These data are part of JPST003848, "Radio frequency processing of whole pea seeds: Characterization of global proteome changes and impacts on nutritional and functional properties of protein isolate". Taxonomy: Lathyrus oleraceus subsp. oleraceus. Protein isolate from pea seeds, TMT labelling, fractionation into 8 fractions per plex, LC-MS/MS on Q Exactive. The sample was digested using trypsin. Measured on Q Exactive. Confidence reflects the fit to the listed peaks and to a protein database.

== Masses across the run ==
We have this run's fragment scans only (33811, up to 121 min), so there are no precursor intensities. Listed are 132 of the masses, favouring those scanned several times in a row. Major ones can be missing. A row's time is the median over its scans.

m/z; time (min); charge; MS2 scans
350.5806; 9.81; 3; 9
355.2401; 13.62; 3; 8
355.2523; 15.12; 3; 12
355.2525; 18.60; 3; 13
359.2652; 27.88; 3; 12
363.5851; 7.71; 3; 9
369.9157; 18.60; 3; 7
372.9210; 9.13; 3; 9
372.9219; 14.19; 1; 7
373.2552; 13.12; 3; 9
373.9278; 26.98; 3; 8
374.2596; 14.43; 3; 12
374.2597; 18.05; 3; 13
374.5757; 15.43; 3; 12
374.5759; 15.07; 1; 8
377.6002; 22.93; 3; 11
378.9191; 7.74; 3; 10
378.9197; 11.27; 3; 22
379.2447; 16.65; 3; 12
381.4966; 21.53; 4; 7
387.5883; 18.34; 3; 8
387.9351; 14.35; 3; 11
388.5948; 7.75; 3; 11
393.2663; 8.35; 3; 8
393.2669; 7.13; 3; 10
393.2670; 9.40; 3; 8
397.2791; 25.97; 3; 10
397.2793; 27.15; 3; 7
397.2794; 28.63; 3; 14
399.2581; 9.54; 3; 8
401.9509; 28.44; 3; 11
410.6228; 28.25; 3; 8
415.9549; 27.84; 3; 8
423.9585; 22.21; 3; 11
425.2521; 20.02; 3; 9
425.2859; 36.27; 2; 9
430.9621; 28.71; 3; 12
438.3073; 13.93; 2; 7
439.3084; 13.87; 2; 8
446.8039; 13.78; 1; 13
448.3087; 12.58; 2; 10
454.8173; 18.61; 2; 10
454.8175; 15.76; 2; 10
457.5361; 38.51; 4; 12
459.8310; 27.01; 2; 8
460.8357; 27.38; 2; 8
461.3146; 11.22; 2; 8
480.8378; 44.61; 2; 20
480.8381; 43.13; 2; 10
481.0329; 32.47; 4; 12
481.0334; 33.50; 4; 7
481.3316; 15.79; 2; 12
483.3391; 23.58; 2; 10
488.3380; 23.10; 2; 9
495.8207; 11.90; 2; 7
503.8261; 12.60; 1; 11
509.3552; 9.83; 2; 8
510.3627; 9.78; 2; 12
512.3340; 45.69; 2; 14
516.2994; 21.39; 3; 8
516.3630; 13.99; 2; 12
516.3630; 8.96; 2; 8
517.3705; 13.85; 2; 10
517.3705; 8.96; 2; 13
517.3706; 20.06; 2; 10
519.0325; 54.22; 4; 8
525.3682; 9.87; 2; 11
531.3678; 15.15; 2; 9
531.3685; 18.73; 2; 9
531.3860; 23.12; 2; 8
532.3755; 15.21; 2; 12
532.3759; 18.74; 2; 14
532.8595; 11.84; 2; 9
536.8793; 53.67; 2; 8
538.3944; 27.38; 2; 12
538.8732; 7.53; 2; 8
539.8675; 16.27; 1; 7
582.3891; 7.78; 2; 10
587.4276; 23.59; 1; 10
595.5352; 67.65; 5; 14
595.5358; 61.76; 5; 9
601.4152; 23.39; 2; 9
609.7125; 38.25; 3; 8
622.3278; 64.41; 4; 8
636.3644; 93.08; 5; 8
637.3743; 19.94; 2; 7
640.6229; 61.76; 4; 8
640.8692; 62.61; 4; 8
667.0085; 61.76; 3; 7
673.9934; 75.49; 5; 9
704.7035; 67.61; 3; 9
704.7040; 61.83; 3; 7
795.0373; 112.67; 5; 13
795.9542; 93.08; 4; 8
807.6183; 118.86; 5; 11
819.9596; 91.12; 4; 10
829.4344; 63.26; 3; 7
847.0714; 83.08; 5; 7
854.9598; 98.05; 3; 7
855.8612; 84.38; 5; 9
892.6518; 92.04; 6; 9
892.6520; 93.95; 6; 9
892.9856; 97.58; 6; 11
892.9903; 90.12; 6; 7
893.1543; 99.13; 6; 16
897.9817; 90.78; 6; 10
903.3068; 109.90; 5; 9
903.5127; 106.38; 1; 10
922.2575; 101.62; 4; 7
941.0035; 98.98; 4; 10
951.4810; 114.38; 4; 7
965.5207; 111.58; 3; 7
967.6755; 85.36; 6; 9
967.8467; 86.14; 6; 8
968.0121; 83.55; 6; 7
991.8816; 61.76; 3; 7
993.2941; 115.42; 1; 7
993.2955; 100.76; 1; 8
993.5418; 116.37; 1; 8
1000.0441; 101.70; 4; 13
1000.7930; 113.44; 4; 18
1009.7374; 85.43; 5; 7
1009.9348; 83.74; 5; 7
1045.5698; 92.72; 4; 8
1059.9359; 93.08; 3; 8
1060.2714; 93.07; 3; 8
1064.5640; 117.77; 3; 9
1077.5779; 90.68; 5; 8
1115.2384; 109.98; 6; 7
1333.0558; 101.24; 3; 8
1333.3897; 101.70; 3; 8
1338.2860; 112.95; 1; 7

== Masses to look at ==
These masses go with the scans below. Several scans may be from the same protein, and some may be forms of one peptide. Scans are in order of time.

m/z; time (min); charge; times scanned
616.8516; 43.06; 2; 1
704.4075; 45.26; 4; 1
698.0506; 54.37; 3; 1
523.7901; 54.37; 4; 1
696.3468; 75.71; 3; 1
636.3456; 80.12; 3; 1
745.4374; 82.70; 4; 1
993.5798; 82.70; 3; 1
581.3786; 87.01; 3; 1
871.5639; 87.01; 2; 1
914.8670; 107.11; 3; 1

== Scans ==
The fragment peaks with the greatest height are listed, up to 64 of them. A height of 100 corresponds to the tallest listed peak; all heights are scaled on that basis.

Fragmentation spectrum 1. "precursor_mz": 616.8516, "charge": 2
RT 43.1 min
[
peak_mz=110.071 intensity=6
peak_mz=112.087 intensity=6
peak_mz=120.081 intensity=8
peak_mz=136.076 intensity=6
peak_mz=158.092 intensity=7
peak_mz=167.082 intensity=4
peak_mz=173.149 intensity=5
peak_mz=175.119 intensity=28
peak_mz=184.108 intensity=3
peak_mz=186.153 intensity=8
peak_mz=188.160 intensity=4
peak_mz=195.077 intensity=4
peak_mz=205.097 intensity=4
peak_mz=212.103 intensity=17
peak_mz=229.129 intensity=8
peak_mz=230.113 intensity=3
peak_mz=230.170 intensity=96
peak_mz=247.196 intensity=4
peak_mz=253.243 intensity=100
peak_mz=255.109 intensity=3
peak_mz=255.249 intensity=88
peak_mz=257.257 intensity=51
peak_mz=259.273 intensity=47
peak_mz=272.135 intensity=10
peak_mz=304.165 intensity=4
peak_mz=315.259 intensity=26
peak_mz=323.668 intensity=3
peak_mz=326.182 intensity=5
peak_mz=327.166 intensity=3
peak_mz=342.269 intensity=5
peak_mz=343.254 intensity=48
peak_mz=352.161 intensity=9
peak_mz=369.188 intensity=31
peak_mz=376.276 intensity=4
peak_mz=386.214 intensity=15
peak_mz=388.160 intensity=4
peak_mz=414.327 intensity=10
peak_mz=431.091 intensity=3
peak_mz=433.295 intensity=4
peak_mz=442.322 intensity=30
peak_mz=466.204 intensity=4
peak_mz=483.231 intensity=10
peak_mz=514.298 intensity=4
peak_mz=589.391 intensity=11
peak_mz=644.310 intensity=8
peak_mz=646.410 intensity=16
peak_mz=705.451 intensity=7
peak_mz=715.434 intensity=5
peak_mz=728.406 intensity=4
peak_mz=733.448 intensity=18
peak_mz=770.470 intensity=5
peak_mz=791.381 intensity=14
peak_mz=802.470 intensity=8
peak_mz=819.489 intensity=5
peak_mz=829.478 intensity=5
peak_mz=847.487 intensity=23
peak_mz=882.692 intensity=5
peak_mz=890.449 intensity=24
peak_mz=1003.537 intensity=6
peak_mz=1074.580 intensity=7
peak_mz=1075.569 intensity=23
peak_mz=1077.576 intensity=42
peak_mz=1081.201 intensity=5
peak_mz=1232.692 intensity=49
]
Annotated peaks: 230.170 [whole tag]; 1232.692 [precursor]; 343.254 [b1]; 369.188 [y3-NH3]; 442.322 [b2]; 175.119 [y1]; 315.259 [a1]; 890.449 [y8]; 847.487 [b6]; 733.448 [b5]; 646.410 [b4]; 386.214 [y3]; 791.381 [y7]; 589.391 [b3]; 272.135 [y2-NH3]; 414.327 [a2]; 483.231 [y4-NH3]; 120.081 [F immonium]; 644.310 [y6]; 158.092 [y1-NH3]; 705.451 [a5]; 112.087 [R-NH3 immonium]; 715.434 [b5-H2O]; 829.478 [b6-H2O]; 819.489 [a6]; 304.165 [internal VFG]
Ranking:
  [TMT6plex]-LVFGSNPNR (secure, 99%)

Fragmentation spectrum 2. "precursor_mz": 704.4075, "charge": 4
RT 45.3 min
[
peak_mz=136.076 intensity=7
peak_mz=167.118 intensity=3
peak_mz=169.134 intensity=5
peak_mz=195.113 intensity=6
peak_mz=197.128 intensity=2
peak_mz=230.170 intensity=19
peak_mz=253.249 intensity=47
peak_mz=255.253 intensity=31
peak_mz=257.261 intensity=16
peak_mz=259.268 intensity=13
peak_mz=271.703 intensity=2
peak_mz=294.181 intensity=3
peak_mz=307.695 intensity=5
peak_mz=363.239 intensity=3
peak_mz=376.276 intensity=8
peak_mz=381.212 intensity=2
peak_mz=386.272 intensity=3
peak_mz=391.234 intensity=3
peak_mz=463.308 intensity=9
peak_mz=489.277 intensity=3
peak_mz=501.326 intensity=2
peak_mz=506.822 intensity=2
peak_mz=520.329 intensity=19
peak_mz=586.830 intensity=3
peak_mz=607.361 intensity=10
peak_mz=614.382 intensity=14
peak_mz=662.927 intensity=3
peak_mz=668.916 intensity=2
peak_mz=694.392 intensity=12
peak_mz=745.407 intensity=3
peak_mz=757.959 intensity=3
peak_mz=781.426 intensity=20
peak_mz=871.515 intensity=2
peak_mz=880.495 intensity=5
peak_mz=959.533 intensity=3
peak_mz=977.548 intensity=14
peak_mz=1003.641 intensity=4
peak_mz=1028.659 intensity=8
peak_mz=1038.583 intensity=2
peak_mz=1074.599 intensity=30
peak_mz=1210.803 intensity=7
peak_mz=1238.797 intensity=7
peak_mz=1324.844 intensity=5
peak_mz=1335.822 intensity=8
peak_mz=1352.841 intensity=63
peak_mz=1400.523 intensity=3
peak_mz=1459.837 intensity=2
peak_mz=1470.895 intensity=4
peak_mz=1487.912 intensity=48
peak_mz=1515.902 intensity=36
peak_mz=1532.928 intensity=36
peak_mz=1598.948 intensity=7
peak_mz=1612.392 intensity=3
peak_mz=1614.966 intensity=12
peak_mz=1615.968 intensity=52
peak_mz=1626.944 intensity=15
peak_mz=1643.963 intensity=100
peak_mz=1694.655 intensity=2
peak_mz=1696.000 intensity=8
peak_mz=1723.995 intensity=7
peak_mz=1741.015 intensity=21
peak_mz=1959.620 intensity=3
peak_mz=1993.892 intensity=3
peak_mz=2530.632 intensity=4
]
Annotated peaks: 1643.963 [b10]; 1352.841 [b8]; 1615.968 [a10]; 1487.912 [a9]; 1515.902 [b9]; 1074.599 [y9]; 1741.015 [b11]; 781.426 [y6]; 230.170 [whole tag]; 520.329 [y3]; 1626.944 [b10-NH3]; 977.548 [y8]; 614.382 [b3]; 694.392 [y5]; 607.361 [y4]; 463.308 [y2]; 376.276 [y1]; 1028.659 [b5]; 1335.822 [b8-NH3]; 1210.803 [a7]; 1723.995 [b11-NH3]; 1238.797 [b7]; 136.076 [Y immonium]; 195.113 [internal PP]; 169.134 [internal PV-CO]; 1324.844 [a8]; 307.695 [b3 2+]; 880.495 [y7]; 167.118 [internal PP-CO]; 959.533 [y8-H2O]; 386.272 [b1]; 294.181 [internal PPV]; 391.234 [internal PPPV]; 489.277 [y8 2+]; 197.128 [internal PV]; 381.212 [internal PPVS]
Ranking:
  [TMT6plex]-RLDGK[TMT6plex]PLNYQPPPVSSSGSK[TMT6plex] (secure, 99%)

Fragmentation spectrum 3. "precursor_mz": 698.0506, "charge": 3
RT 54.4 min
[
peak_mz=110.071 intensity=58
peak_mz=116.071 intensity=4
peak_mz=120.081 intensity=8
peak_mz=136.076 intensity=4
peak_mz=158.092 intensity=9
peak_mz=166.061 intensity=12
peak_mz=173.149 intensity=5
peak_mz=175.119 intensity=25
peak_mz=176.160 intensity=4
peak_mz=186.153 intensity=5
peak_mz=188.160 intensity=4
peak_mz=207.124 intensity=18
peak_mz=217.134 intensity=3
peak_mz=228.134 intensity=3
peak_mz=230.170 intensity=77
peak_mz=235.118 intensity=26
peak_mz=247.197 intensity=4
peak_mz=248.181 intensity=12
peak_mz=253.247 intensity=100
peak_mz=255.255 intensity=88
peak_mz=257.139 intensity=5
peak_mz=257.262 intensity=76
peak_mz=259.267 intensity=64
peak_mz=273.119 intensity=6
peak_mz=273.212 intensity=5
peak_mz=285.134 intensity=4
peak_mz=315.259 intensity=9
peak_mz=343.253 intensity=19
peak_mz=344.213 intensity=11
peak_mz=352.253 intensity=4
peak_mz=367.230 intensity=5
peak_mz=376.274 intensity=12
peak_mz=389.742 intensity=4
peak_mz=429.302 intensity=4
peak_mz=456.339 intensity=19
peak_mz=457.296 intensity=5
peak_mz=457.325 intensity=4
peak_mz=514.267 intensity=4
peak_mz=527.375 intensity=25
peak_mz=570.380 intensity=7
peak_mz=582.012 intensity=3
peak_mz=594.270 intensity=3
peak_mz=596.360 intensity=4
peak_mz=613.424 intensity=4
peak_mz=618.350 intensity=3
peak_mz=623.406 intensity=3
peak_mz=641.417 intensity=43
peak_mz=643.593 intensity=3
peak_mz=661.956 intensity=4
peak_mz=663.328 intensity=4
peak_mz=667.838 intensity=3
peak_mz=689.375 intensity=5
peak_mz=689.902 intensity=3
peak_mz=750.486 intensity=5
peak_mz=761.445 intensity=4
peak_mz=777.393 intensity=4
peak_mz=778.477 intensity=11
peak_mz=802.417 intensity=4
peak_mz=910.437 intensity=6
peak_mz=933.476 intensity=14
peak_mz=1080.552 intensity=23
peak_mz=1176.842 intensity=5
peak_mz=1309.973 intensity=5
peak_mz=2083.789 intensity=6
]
Annotated peaks: 230.170 [whole tag]; 110.071 [H immonium]; 641.417 [b4]; 175.119 [y1]; 527.375 [b3]; 1080.552 [y10]; 343.253 [b1]; 456.339 [b2]; 933.476 [y9]; 778.477 [b5]; 315.259 [a1]; 158.092 [y1-NH3]; 120.081 [F immonium]; 273.119 [y2-NH3]; 750.486 [a5]; 761.445 [b5-NH3]; 389.742 [b5 2+]; 613.424 [a4]; 777.393 [y7]; 228.134 [internal GVA]; 623.406 [b4-H2O]
Ranking:
  [TMT6plex]-LLANHPHFGVALMTADR (secure, 99%)

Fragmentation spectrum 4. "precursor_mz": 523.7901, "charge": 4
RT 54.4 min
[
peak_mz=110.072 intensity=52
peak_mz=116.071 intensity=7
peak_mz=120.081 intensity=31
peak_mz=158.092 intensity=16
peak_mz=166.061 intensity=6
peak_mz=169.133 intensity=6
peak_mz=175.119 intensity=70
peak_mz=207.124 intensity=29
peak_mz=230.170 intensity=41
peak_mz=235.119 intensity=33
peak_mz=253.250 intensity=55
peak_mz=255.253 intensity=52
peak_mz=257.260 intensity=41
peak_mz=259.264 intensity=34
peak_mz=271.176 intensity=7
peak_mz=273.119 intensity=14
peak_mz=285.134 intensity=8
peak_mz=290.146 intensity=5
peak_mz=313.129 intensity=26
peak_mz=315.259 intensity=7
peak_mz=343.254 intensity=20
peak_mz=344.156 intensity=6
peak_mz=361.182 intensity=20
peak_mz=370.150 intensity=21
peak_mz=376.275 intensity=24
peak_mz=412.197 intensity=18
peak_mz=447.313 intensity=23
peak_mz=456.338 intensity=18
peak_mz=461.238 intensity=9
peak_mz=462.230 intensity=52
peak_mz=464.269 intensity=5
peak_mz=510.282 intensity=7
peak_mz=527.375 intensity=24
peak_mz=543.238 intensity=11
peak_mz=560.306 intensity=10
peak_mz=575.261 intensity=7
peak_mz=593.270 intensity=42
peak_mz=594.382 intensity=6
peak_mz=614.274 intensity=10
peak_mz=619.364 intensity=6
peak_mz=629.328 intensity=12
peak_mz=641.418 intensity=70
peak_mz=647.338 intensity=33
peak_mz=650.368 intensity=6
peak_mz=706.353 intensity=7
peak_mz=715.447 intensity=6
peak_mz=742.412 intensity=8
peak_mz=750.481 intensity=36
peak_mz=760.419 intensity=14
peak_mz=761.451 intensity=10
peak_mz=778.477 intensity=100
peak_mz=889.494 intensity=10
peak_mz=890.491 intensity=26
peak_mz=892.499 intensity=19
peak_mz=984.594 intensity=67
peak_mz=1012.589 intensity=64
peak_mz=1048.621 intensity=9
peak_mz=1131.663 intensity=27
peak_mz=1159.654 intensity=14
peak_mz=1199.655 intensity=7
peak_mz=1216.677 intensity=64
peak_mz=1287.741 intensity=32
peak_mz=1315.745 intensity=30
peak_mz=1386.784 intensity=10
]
Same neutral mass as scan 3, at another charge and at about the same time. Shared peaks include that scan's b1, b2, b3, b4, b5 and y1.
Annotated peaks: 778.477 [b5]; 175.119 [y1]; 641.418 [b4]; 984.594 [a7]; 1012.589 [b7]; 1216.677 [b9]; 110.072 [H immonium]; 462.230 [y4]; 593.270 [y5]; 230.170 [whole tag]; 750.481 [a5]; 235.119 [internal HP]; 120.081 [F immonium]; 1315.745 [b10]; 207.124 [internal HP-CO]; 1131.663 [a8]; 527.375 [b3]; 361.182 [y3]; 343.254 [b1]; 456.338 [b2]; 158.092 [y1-NH3]; 1159.654 [b8]; 273.119 [y2-NH3]; 761.451 [b5-NH3]; 1386.784 [b11]; 285.134 [internal HF]; 575.261 [y5-H2O]; 1199.655 [b9-NH3]; 315.259 [a1]; 706.353 [y6]; 344.156 [y3-NH3]; 290.146 [y2]
Ranking:
  [TMT6plex]-LLANHPHFGVALMTADR (secure, 99%)

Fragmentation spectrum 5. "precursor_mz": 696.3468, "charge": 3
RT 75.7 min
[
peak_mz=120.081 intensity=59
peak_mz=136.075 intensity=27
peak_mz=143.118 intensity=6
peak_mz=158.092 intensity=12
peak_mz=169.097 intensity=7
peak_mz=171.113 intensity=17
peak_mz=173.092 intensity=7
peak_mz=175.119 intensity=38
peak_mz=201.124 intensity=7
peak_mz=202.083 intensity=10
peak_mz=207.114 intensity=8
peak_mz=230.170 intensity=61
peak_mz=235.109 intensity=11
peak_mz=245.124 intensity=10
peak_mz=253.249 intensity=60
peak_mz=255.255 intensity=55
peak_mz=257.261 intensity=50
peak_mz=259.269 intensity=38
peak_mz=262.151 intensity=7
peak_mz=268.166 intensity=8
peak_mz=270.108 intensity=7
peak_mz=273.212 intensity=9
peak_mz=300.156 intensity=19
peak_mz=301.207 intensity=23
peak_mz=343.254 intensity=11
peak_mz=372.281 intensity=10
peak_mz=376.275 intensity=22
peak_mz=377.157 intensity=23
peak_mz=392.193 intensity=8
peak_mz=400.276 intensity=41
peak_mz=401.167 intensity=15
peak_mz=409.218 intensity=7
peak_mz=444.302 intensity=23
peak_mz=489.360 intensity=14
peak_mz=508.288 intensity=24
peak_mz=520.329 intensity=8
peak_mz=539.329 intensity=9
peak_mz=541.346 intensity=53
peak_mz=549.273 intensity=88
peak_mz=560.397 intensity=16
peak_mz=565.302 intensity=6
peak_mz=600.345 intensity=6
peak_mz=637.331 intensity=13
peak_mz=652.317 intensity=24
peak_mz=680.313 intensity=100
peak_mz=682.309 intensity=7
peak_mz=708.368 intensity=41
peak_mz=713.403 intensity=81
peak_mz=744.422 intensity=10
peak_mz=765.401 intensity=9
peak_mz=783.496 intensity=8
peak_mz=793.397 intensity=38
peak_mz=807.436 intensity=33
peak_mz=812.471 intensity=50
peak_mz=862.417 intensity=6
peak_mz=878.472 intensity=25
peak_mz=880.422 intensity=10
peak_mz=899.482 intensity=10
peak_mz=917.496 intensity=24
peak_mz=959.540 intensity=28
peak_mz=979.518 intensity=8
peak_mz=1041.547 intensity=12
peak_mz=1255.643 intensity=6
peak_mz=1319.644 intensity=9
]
Annotated peaks: 680.313 [b4]; 549.273 [b3]; 230.170 [whole tag]; 120.081 [F immonium]; 400.276 [b2]; 708.368 [y6]; 793.397 [b5]; 175.119 [y1]; 807.436 [y7]; 878.472 [y8]; 652.317 [a4]; 508.288 [y4]; 301.207 [b1]; 300.156 [internal VAE]; 171.113 [internal AV]; 637.331 [y5]; 158.092 [y1-NH3]; 235.109 [internal FS]; 202.083 [internal SN]; 245.124 [y2-NH3]; 880.422 [b6]; 372.281 [a2]; 273.212 [a1]; 765.401 [a5]; 207.114 [internal FS-CO]; 979.518 [y9]; 392.193 [y3-NH3]; 409.218 [y3]; 201.124 [internal IS]; 173.092 [internal TA]; 262.151 [y2]; 143.118 [internal AV-CO]; 862.417 [b6-H2O]
Ranking:
  [+229.1629]-AVC[+45.9877]MISNNTAVAEVFSR (probable, 90%)

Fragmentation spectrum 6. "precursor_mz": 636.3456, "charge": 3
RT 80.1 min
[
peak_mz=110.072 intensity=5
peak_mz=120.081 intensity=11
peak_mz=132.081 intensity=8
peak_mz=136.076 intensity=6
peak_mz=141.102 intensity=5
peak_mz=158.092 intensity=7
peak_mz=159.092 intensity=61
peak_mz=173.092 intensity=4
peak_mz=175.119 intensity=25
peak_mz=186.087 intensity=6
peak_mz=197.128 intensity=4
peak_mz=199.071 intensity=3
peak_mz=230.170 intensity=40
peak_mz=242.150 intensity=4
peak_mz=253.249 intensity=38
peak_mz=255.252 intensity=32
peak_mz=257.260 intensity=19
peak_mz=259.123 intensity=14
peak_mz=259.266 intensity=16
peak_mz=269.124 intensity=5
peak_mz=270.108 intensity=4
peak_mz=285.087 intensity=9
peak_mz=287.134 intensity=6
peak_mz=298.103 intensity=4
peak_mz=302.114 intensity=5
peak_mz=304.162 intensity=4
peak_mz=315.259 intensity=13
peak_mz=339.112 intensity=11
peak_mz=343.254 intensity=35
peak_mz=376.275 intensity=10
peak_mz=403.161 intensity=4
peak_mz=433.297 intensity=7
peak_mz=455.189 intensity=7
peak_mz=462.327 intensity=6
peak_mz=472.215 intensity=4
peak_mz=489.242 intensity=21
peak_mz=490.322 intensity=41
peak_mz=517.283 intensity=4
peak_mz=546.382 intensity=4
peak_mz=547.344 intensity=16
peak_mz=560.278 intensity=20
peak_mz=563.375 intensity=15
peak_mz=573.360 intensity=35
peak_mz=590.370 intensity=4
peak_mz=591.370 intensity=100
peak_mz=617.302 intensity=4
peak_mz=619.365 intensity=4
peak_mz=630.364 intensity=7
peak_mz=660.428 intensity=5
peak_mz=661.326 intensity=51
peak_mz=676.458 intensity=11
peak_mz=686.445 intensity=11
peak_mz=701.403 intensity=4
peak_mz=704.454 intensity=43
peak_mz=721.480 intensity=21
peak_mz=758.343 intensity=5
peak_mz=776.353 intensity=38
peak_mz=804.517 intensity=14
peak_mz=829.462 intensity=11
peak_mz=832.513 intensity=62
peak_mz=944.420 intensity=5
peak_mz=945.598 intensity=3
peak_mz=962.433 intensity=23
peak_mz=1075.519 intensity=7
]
Annotated peaks: 591.370 [b3]; 832.513 [b5]; 159.092 [W immonium]; 661.326 [y6]; 704.454 [b4]; 490.322 [b2]; 230.170 [whole tag]; 776.353 [y7]; 343.254 [b1]; 573.360 [b3-H2O]; 175.119 [y1]; 962.433 [y8]; 489.242 [y4]; 560.278 [y5]; 563.375 [a3]; 804.517 [a5]; 315.259 [a1]; 676.458 [a4]; 120.081 [F immonium]; 686.445 [b4-H2O]; 1075.519 [y9]; 158.092 [y1-NH3]; 462.327 [a2]; 186.087 [internal GQ]; 287.134 [y2-NH3]; 758.343 [y7-H2O]; 302.114 [internal WD]; 944.420 [y8-H2O]; 472.215 [y4-NH3]; 173.092 [internal TA]; 304.162 [y2]; 403.161 [internal WDT]; 242.150 [internal LQ]; 945.598 [b6]
Ranking:
  [TMT6plex]-LFTLQIWDTAGQER (secure, 99%)

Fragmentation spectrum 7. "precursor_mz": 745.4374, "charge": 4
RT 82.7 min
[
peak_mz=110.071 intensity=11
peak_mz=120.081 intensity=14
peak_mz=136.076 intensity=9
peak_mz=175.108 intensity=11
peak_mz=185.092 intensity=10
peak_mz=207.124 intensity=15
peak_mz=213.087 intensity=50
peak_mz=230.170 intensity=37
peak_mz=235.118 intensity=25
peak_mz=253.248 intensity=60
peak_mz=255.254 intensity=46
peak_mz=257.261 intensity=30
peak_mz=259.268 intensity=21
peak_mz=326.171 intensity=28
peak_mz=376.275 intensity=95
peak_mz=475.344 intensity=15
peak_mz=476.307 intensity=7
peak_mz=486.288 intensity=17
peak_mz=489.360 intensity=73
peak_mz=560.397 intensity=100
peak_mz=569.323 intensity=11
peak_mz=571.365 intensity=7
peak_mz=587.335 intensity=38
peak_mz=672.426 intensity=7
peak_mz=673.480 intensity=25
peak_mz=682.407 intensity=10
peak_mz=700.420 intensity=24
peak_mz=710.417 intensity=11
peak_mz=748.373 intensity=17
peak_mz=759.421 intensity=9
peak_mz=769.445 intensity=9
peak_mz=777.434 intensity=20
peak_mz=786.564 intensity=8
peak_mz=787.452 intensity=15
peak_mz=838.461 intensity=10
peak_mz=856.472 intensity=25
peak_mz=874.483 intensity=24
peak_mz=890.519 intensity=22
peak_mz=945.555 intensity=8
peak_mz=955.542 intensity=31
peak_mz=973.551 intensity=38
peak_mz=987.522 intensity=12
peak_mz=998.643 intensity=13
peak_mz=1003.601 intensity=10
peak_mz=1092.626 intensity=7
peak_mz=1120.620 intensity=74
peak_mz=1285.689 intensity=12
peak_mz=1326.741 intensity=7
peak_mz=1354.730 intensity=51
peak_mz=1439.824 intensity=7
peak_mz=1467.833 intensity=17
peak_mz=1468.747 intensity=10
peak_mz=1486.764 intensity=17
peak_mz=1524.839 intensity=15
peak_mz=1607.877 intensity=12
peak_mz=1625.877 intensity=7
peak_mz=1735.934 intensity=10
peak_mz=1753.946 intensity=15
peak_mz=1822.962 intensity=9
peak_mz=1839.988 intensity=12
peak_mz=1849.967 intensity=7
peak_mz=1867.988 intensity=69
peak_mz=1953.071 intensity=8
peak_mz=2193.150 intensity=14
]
Annotated peaks: 560.397 [y3]; 376.275 [y1]; 1120.620 [b9]; 489.360 [y2]; 1867.988 [b16]; 1354.730 [b11]; 213.087 [internal PD]; 587.335 [b4]; 973.551 [b8]; 230.170 [whole tag]; 955.542 [b8-H2O]; 326.171 [internal LPD]; 856.472 [b7-H2O]; 673.480 [y4]; 235.118 [internal PH]; 700.420 [b5]; 874.483 [b7]; 486.288 [b3]; 1524.839 [b13]; 787.452 [b6]; 1753.946 [b15]; 207.124 [internal PH-CO]; 120.081 [F immonium]; 2193.150 [b19]; 998.643 [y7]; 1607.877 [b14-H2O]; 1839.988 [a16]; 569.323 [b4-H2O]; 110.071 [H immonium]; 682.407 [b5-H2O]; 185.092 [internal PD-CO]; 1735.934 [b15-H2O]; 769.445 [b6-H2O]; 786.564 [y5]; 945.555 [a8]; 1625.877 [b14]; 1849.967 [b16-H2O]; 1326.741 [a11]; 672.426 [a5]; 1092.626 [a9]
Ranking:
  [TMT6plex]-AGQTISSVFPHLGTQNLPDLIAIK[TMT6plex] (secure, 99%)

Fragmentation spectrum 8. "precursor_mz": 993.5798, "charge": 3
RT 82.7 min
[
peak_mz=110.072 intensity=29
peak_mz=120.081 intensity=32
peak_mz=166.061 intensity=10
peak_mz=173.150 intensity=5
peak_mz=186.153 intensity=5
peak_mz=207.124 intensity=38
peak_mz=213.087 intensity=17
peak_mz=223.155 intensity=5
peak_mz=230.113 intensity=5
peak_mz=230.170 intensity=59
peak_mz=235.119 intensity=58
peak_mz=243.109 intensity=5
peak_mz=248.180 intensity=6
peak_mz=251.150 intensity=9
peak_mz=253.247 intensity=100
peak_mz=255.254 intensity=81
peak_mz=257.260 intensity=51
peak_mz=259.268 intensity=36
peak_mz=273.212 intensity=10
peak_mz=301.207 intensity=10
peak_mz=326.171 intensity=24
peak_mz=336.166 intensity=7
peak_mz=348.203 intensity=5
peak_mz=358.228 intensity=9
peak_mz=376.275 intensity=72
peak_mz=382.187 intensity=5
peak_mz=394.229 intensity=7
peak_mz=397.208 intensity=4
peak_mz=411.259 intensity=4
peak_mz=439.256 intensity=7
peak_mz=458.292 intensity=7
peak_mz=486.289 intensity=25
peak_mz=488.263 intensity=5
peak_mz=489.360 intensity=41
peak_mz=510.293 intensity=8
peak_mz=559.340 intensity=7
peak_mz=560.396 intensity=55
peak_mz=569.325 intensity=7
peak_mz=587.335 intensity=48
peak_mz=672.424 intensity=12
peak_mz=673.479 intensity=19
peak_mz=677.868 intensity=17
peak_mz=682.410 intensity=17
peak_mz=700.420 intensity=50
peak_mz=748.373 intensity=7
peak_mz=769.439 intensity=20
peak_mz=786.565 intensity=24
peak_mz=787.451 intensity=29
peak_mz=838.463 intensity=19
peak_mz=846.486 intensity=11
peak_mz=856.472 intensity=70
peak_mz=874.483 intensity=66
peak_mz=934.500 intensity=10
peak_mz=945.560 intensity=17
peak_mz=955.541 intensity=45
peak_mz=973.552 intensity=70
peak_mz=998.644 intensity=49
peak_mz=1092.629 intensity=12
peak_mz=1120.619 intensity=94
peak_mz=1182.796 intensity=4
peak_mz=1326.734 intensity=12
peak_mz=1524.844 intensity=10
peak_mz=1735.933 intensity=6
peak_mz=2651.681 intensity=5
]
Same neutral mass as scan 7, in a different charge state and at about the same time. The peaks in common include scan 7's b9, b13, y1, y2, y3, y4, y5 and y7.
Annotated peaks: 1120.619 [b9]; 376.275 [y1]; 856.472 [b7-H2O]; 973.552 [b8]; 874.483 [b7]; 230.170 [whole tag]; 235.119 [internal PH]; 560.396 [y3]; 700.420 [b5]; 998.644 [y7]; 587.335 [b4]; 955.541 [b8-H2O]; 489.360 [y2]; 207.124 [internal PH-CO]; 120.081 [F immonium]; 787.451 [b6]; 110.072 [H immonium]; 486.289 [b3]; 326.171 [internal LPD]; 786.565 [y5]; 769.439 [b6-H2O]; 673.479 [y4]; 213.087 [internal PD]; 682.410 [b5-H2O]; 945.560 [a8]; 677.868 [b11 2+]; 672.424 [a5]; 1092.629 [a9]; 846.486 [a7]; 301.207 [b1]; 1524.844 [b13]; 273.212 [a1]; 934.500 [b16 2+]; 251.150 [internal HL]; 358.228 [b2]; 510.293 [internal PDLIA]; 439.256 [internal LPDL]; 458.292 [a3]; 559.340 [a4]; 569.325 [b4-H2O]; 1735.933 [b15-H2O]; 348.203 [internal PHL]; 223.155 [internal HL-CO]; 230.113 [internal QT]; 382.187 [internal FPH]; 243.109 [internal QN]
Ranking:
  [TMT6plex]-AGQTISSVFPHLGTQNLPDLIAIK[TMT6plex] (secure, 99%)

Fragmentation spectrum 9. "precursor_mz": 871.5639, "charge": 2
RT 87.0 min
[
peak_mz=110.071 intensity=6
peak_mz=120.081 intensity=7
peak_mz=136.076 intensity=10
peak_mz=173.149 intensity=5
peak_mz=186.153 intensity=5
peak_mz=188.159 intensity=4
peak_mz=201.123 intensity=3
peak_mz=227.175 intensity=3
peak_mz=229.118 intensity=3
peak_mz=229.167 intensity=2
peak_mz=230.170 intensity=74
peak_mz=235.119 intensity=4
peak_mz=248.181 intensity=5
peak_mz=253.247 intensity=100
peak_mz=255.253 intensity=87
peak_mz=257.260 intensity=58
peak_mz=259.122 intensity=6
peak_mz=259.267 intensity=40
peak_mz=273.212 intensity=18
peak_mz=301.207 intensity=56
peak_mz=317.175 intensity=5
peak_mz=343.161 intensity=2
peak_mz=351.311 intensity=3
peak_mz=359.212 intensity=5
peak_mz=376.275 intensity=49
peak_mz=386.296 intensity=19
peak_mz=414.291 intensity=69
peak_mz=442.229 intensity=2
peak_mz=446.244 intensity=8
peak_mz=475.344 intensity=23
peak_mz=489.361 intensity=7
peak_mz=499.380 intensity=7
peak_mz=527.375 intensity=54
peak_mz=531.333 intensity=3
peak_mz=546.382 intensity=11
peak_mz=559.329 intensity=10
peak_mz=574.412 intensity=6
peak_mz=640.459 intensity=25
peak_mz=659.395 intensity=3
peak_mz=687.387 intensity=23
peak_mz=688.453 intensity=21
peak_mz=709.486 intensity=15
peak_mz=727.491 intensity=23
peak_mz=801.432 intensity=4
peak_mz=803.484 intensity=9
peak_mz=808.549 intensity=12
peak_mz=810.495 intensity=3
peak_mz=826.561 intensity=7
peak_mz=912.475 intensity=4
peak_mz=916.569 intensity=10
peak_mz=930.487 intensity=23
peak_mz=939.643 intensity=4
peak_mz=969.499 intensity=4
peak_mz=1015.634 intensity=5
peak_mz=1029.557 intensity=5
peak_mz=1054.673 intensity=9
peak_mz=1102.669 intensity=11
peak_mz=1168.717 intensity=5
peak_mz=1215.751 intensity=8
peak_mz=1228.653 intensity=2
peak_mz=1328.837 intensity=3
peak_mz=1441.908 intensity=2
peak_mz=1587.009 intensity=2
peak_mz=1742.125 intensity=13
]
Annotated peaks: 230.170 [whole tag]; 414.291 [b2]; 301.207 [b1]; 527.375 [b3]; 376.275 [y1]; 640.459 [b4]; 727.491 [b5]; 475.344 [y2]; 688.453 [y4]; 386.296 [a2]; 273.212 [a1]; 709.486 [b5-H2O]; 1742.125 [precursor]; 808.549 [b6-H2O]; 1102.669 [y8]; 916.569 [y6]; 803.484 [y5]; 1054.673 [b8]; 1215.751 [y9]; 499.380 [a3]; 826.561 [b6]; 574.412 [y3]; 1168.717 [b9]; 1015.634 [y7]; 939.643 [b7]; 227.175 [internal II]; 201.123 [internal IS]; 1328.837 [y10]; 229.118 [internal ID]; 343.161 [internal IDN]; 442.229 [internal VIDN]; 1441.908 [y11]
Ranking:
  [TMT6plex]-AIIISVIDNVVK[TMT6plex] (secure, 99%)

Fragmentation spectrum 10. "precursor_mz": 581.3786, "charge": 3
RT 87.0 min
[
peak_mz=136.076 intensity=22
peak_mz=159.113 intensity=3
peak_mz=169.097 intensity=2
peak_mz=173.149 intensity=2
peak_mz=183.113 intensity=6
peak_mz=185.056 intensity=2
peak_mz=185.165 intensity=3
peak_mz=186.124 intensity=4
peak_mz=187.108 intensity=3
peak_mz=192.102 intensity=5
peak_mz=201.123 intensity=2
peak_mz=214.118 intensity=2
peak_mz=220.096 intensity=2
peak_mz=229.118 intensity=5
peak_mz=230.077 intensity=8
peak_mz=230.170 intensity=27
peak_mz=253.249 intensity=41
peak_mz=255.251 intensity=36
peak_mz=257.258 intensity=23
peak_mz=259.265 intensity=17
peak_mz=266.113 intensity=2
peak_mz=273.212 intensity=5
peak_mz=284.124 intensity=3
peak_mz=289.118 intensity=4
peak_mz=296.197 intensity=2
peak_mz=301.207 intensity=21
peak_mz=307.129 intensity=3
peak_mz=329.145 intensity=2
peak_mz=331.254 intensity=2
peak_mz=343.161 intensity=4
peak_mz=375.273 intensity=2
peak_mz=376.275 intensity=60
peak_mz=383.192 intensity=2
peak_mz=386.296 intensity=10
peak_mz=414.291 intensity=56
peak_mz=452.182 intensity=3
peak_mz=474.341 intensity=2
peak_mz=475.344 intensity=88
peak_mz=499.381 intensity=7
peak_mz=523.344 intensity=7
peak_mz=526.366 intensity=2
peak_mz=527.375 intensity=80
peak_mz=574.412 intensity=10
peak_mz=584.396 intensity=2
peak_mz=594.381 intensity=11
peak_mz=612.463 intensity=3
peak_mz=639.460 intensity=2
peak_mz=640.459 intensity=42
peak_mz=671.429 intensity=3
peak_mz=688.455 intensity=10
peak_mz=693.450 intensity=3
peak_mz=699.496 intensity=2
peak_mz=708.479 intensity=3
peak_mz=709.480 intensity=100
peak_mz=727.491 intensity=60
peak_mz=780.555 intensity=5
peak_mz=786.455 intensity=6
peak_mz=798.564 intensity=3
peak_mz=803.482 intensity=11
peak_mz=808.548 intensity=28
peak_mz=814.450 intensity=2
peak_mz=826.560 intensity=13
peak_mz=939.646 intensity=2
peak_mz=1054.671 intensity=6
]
Same neutral mass as scan 9, in a different charge state and at about the same time. The peaks in common include that scan's b6, b7, b8, y1, y2, y3, y4 and y5.
Annotated peaks: 709.480 [b5-H2O]; 475.344 [y2]; 527.375 [b3]; 376.275 [y1]; 727.491 [b5]; 414.291 [b2]; 640.459 [b4]; 808.548 [b6-H2O]; 230.170 [whole tag]; 301.207 [b1]; 826.560 [b6]; 803.482 [y5]; 688.455 [y4]; 386.296 [a2]; 574.412 [y3]; 230.077 [internal DN]; 499.381 [a3]; 1054.671 [b8]; 786.455 [y5-NH3]; 183.113 [internal IS-H2O]; 229.118 [internal ID]; 273.212 [a1]; 186.124 [internal NV-CO]; 343.161 [internal IDN]; 612.463 [a4]; 159.113 [internal SV-CO]; 187.108 [internal SV]; 671.429 [y4-NH3]; 798.564 [a6]; 329.145 [internal DNV]; 939.646 [b7]; 699.496 [a5]; 201.123 [internal IS]; 169.097 [internal SV-H2O]; 214.118 [internal NV]
Ranking:
  [TMT6plex]-AIIISVIDNVVK[TMT6plex] (secure, 99%)

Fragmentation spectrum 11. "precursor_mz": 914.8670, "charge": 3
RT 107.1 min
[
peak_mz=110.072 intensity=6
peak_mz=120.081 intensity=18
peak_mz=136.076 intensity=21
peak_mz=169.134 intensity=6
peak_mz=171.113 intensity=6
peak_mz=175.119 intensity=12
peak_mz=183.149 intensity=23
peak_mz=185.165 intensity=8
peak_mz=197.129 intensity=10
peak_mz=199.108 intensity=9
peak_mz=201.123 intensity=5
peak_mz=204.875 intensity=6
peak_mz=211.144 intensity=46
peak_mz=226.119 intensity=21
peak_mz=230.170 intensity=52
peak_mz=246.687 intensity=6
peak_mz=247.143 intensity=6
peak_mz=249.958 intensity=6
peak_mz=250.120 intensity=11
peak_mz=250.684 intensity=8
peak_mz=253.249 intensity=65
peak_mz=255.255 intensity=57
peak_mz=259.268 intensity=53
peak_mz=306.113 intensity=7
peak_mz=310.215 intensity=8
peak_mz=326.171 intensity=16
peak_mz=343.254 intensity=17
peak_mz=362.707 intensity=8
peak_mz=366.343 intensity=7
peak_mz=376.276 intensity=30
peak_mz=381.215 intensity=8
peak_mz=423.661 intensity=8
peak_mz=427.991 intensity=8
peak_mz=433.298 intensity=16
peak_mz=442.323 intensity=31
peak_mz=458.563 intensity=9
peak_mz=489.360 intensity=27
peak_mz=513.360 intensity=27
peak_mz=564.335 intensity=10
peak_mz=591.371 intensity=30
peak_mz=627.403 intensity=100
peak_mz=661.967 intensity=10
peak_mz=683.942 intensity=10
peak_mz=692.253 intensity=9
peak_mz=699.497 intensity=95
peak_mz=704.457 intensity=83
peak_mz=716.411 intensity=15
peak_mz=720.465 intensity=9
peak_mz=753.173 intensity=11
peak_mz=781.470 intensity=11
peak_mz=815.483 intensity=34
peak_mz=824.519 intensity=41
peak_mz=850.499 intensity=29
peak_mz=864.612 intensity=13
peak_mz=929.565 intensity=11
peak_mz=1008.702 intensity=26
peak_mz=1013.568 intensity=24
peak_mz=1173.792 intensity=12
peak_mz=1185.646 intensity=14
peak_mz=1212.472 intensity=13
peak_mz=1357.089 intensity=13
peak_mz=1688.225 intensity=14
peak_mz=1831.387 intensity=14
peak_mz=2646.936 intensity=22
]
Annotated peaks: 627.403 [b4]; 699.497 [y4]; 230.170 [whole tag]; 442.323 [b2]; 376.276 [y1]; 489.360 [y2]; 513.360 [b3]; 1008.702 [y7]; 136.076 [Y immonium]; 343.254 [b1]; 781.470 [b6]; 310.215 [internal PLV]
Ranking:
  [+229.1629]-LVANPGC[+45.9877]YPTSIQLPLVPLIK[+229.1629] isolated at M+2 (uncertain, 60%)
  [+229.1629]-LVANPGC[+45.9877]YPTSIQ[+0.9840]LPLVPLIK[+229.1629] isolated at M+1 (outside chance, 25%)
The extra dalton could be deamidation or an isotope peak.

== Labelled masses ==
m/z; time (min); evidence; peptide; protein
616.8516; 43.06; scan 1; [TMT6plex]-LVFGSNPNR; Uncharacterized protein (A0A9D4VH50)
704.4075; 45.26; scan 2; [TMT6plex]-RLDGK[TMT6plex]PLNYQPPPVSSSGSK[TMT6plex]; Uncharacterized protein (A0A9D4VH50)
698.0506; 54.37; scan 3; [TMT6plex]-LLANHPHFGVALMTADR; Probable N-acetyl-gamma-glutamyl-phosphate reductase, chloroplastic (A0A9D5A921)
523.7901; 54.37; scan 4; [TMT6plex]-LLANHPHFGVALMTADR; Probable N-acetyl-gamma-glutamyl-phosphate reductase, chloroplastic (A0A9D5A921)
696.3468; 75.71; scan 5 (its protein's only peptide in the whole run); [+229.1629]-AVC[+45.9877]MISNNTAVAEVFSR; Tubulin alpha chain (A0A9D4VJQ6) (rests on one peptide)
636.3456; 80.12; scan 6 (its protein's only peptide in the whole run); [TMT6plex]-LFTLQIWDTAGQER; Ras-related protein Rab7 (P31022) (rests on one peptide)
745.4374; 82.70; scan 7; [TMT6plex]-AGQTISSVFPHLGTQNLPDLIAIK[TMT6plex]; Probable N-acetyl-gamma-glutamyl-phosphate reductase, chloroplastic (A0A9D5A921)
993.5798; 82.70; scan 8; [TMT6plex]-AGQTISSVFPHLGTQNLPDLIAIK[TMT6plex]; Probable N-acetyl-gamma-glutamyl-phosphate reductase, chloroplastic (A0A9D5A921)
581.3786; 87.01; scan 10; [TMT6plex]-AIIISVIDNVVK[TMT6plex]; Probable N-acetyl-gamma-glutamyl-phosphate reductase, chloroplastic (A0A9D5A921)
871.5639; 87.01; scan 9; [TMT6plex]-AIIISVIDNVVK[TMT6plex]; Probable N-acetyl-gamma-glutamyl-phosphate reductase, chloroplastic (A0A9D5A921)
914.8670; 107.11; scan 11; [+229.1629]-LVANPGC[+45.9877]YPTSIQLPLVPLIK[+229.1629] isolated at M+2 (uncertain); Probable N-acetyl-gamma-glutamyl-phosphate reductase, chloroplastic (A0A9D5A921)

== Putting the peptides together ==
- Scans 1 and 2: 2 peptides of Uncharacterized protein (KIW84_070281, A0A9D4VH50). These scans cover residues 226-245 and 275-283 of its 321 residues.
- Scans 3, 4, 7, 8, 9, 10 and 11: 4 peptides of Probable N-acetyl-gamma-glutamyl-phosphate reductase, chloroplastic (KIW84_063014, A0A9D5A921). These scans cover residues 89-105, 107-130, 211-231 and 373-384 of its 413 residues.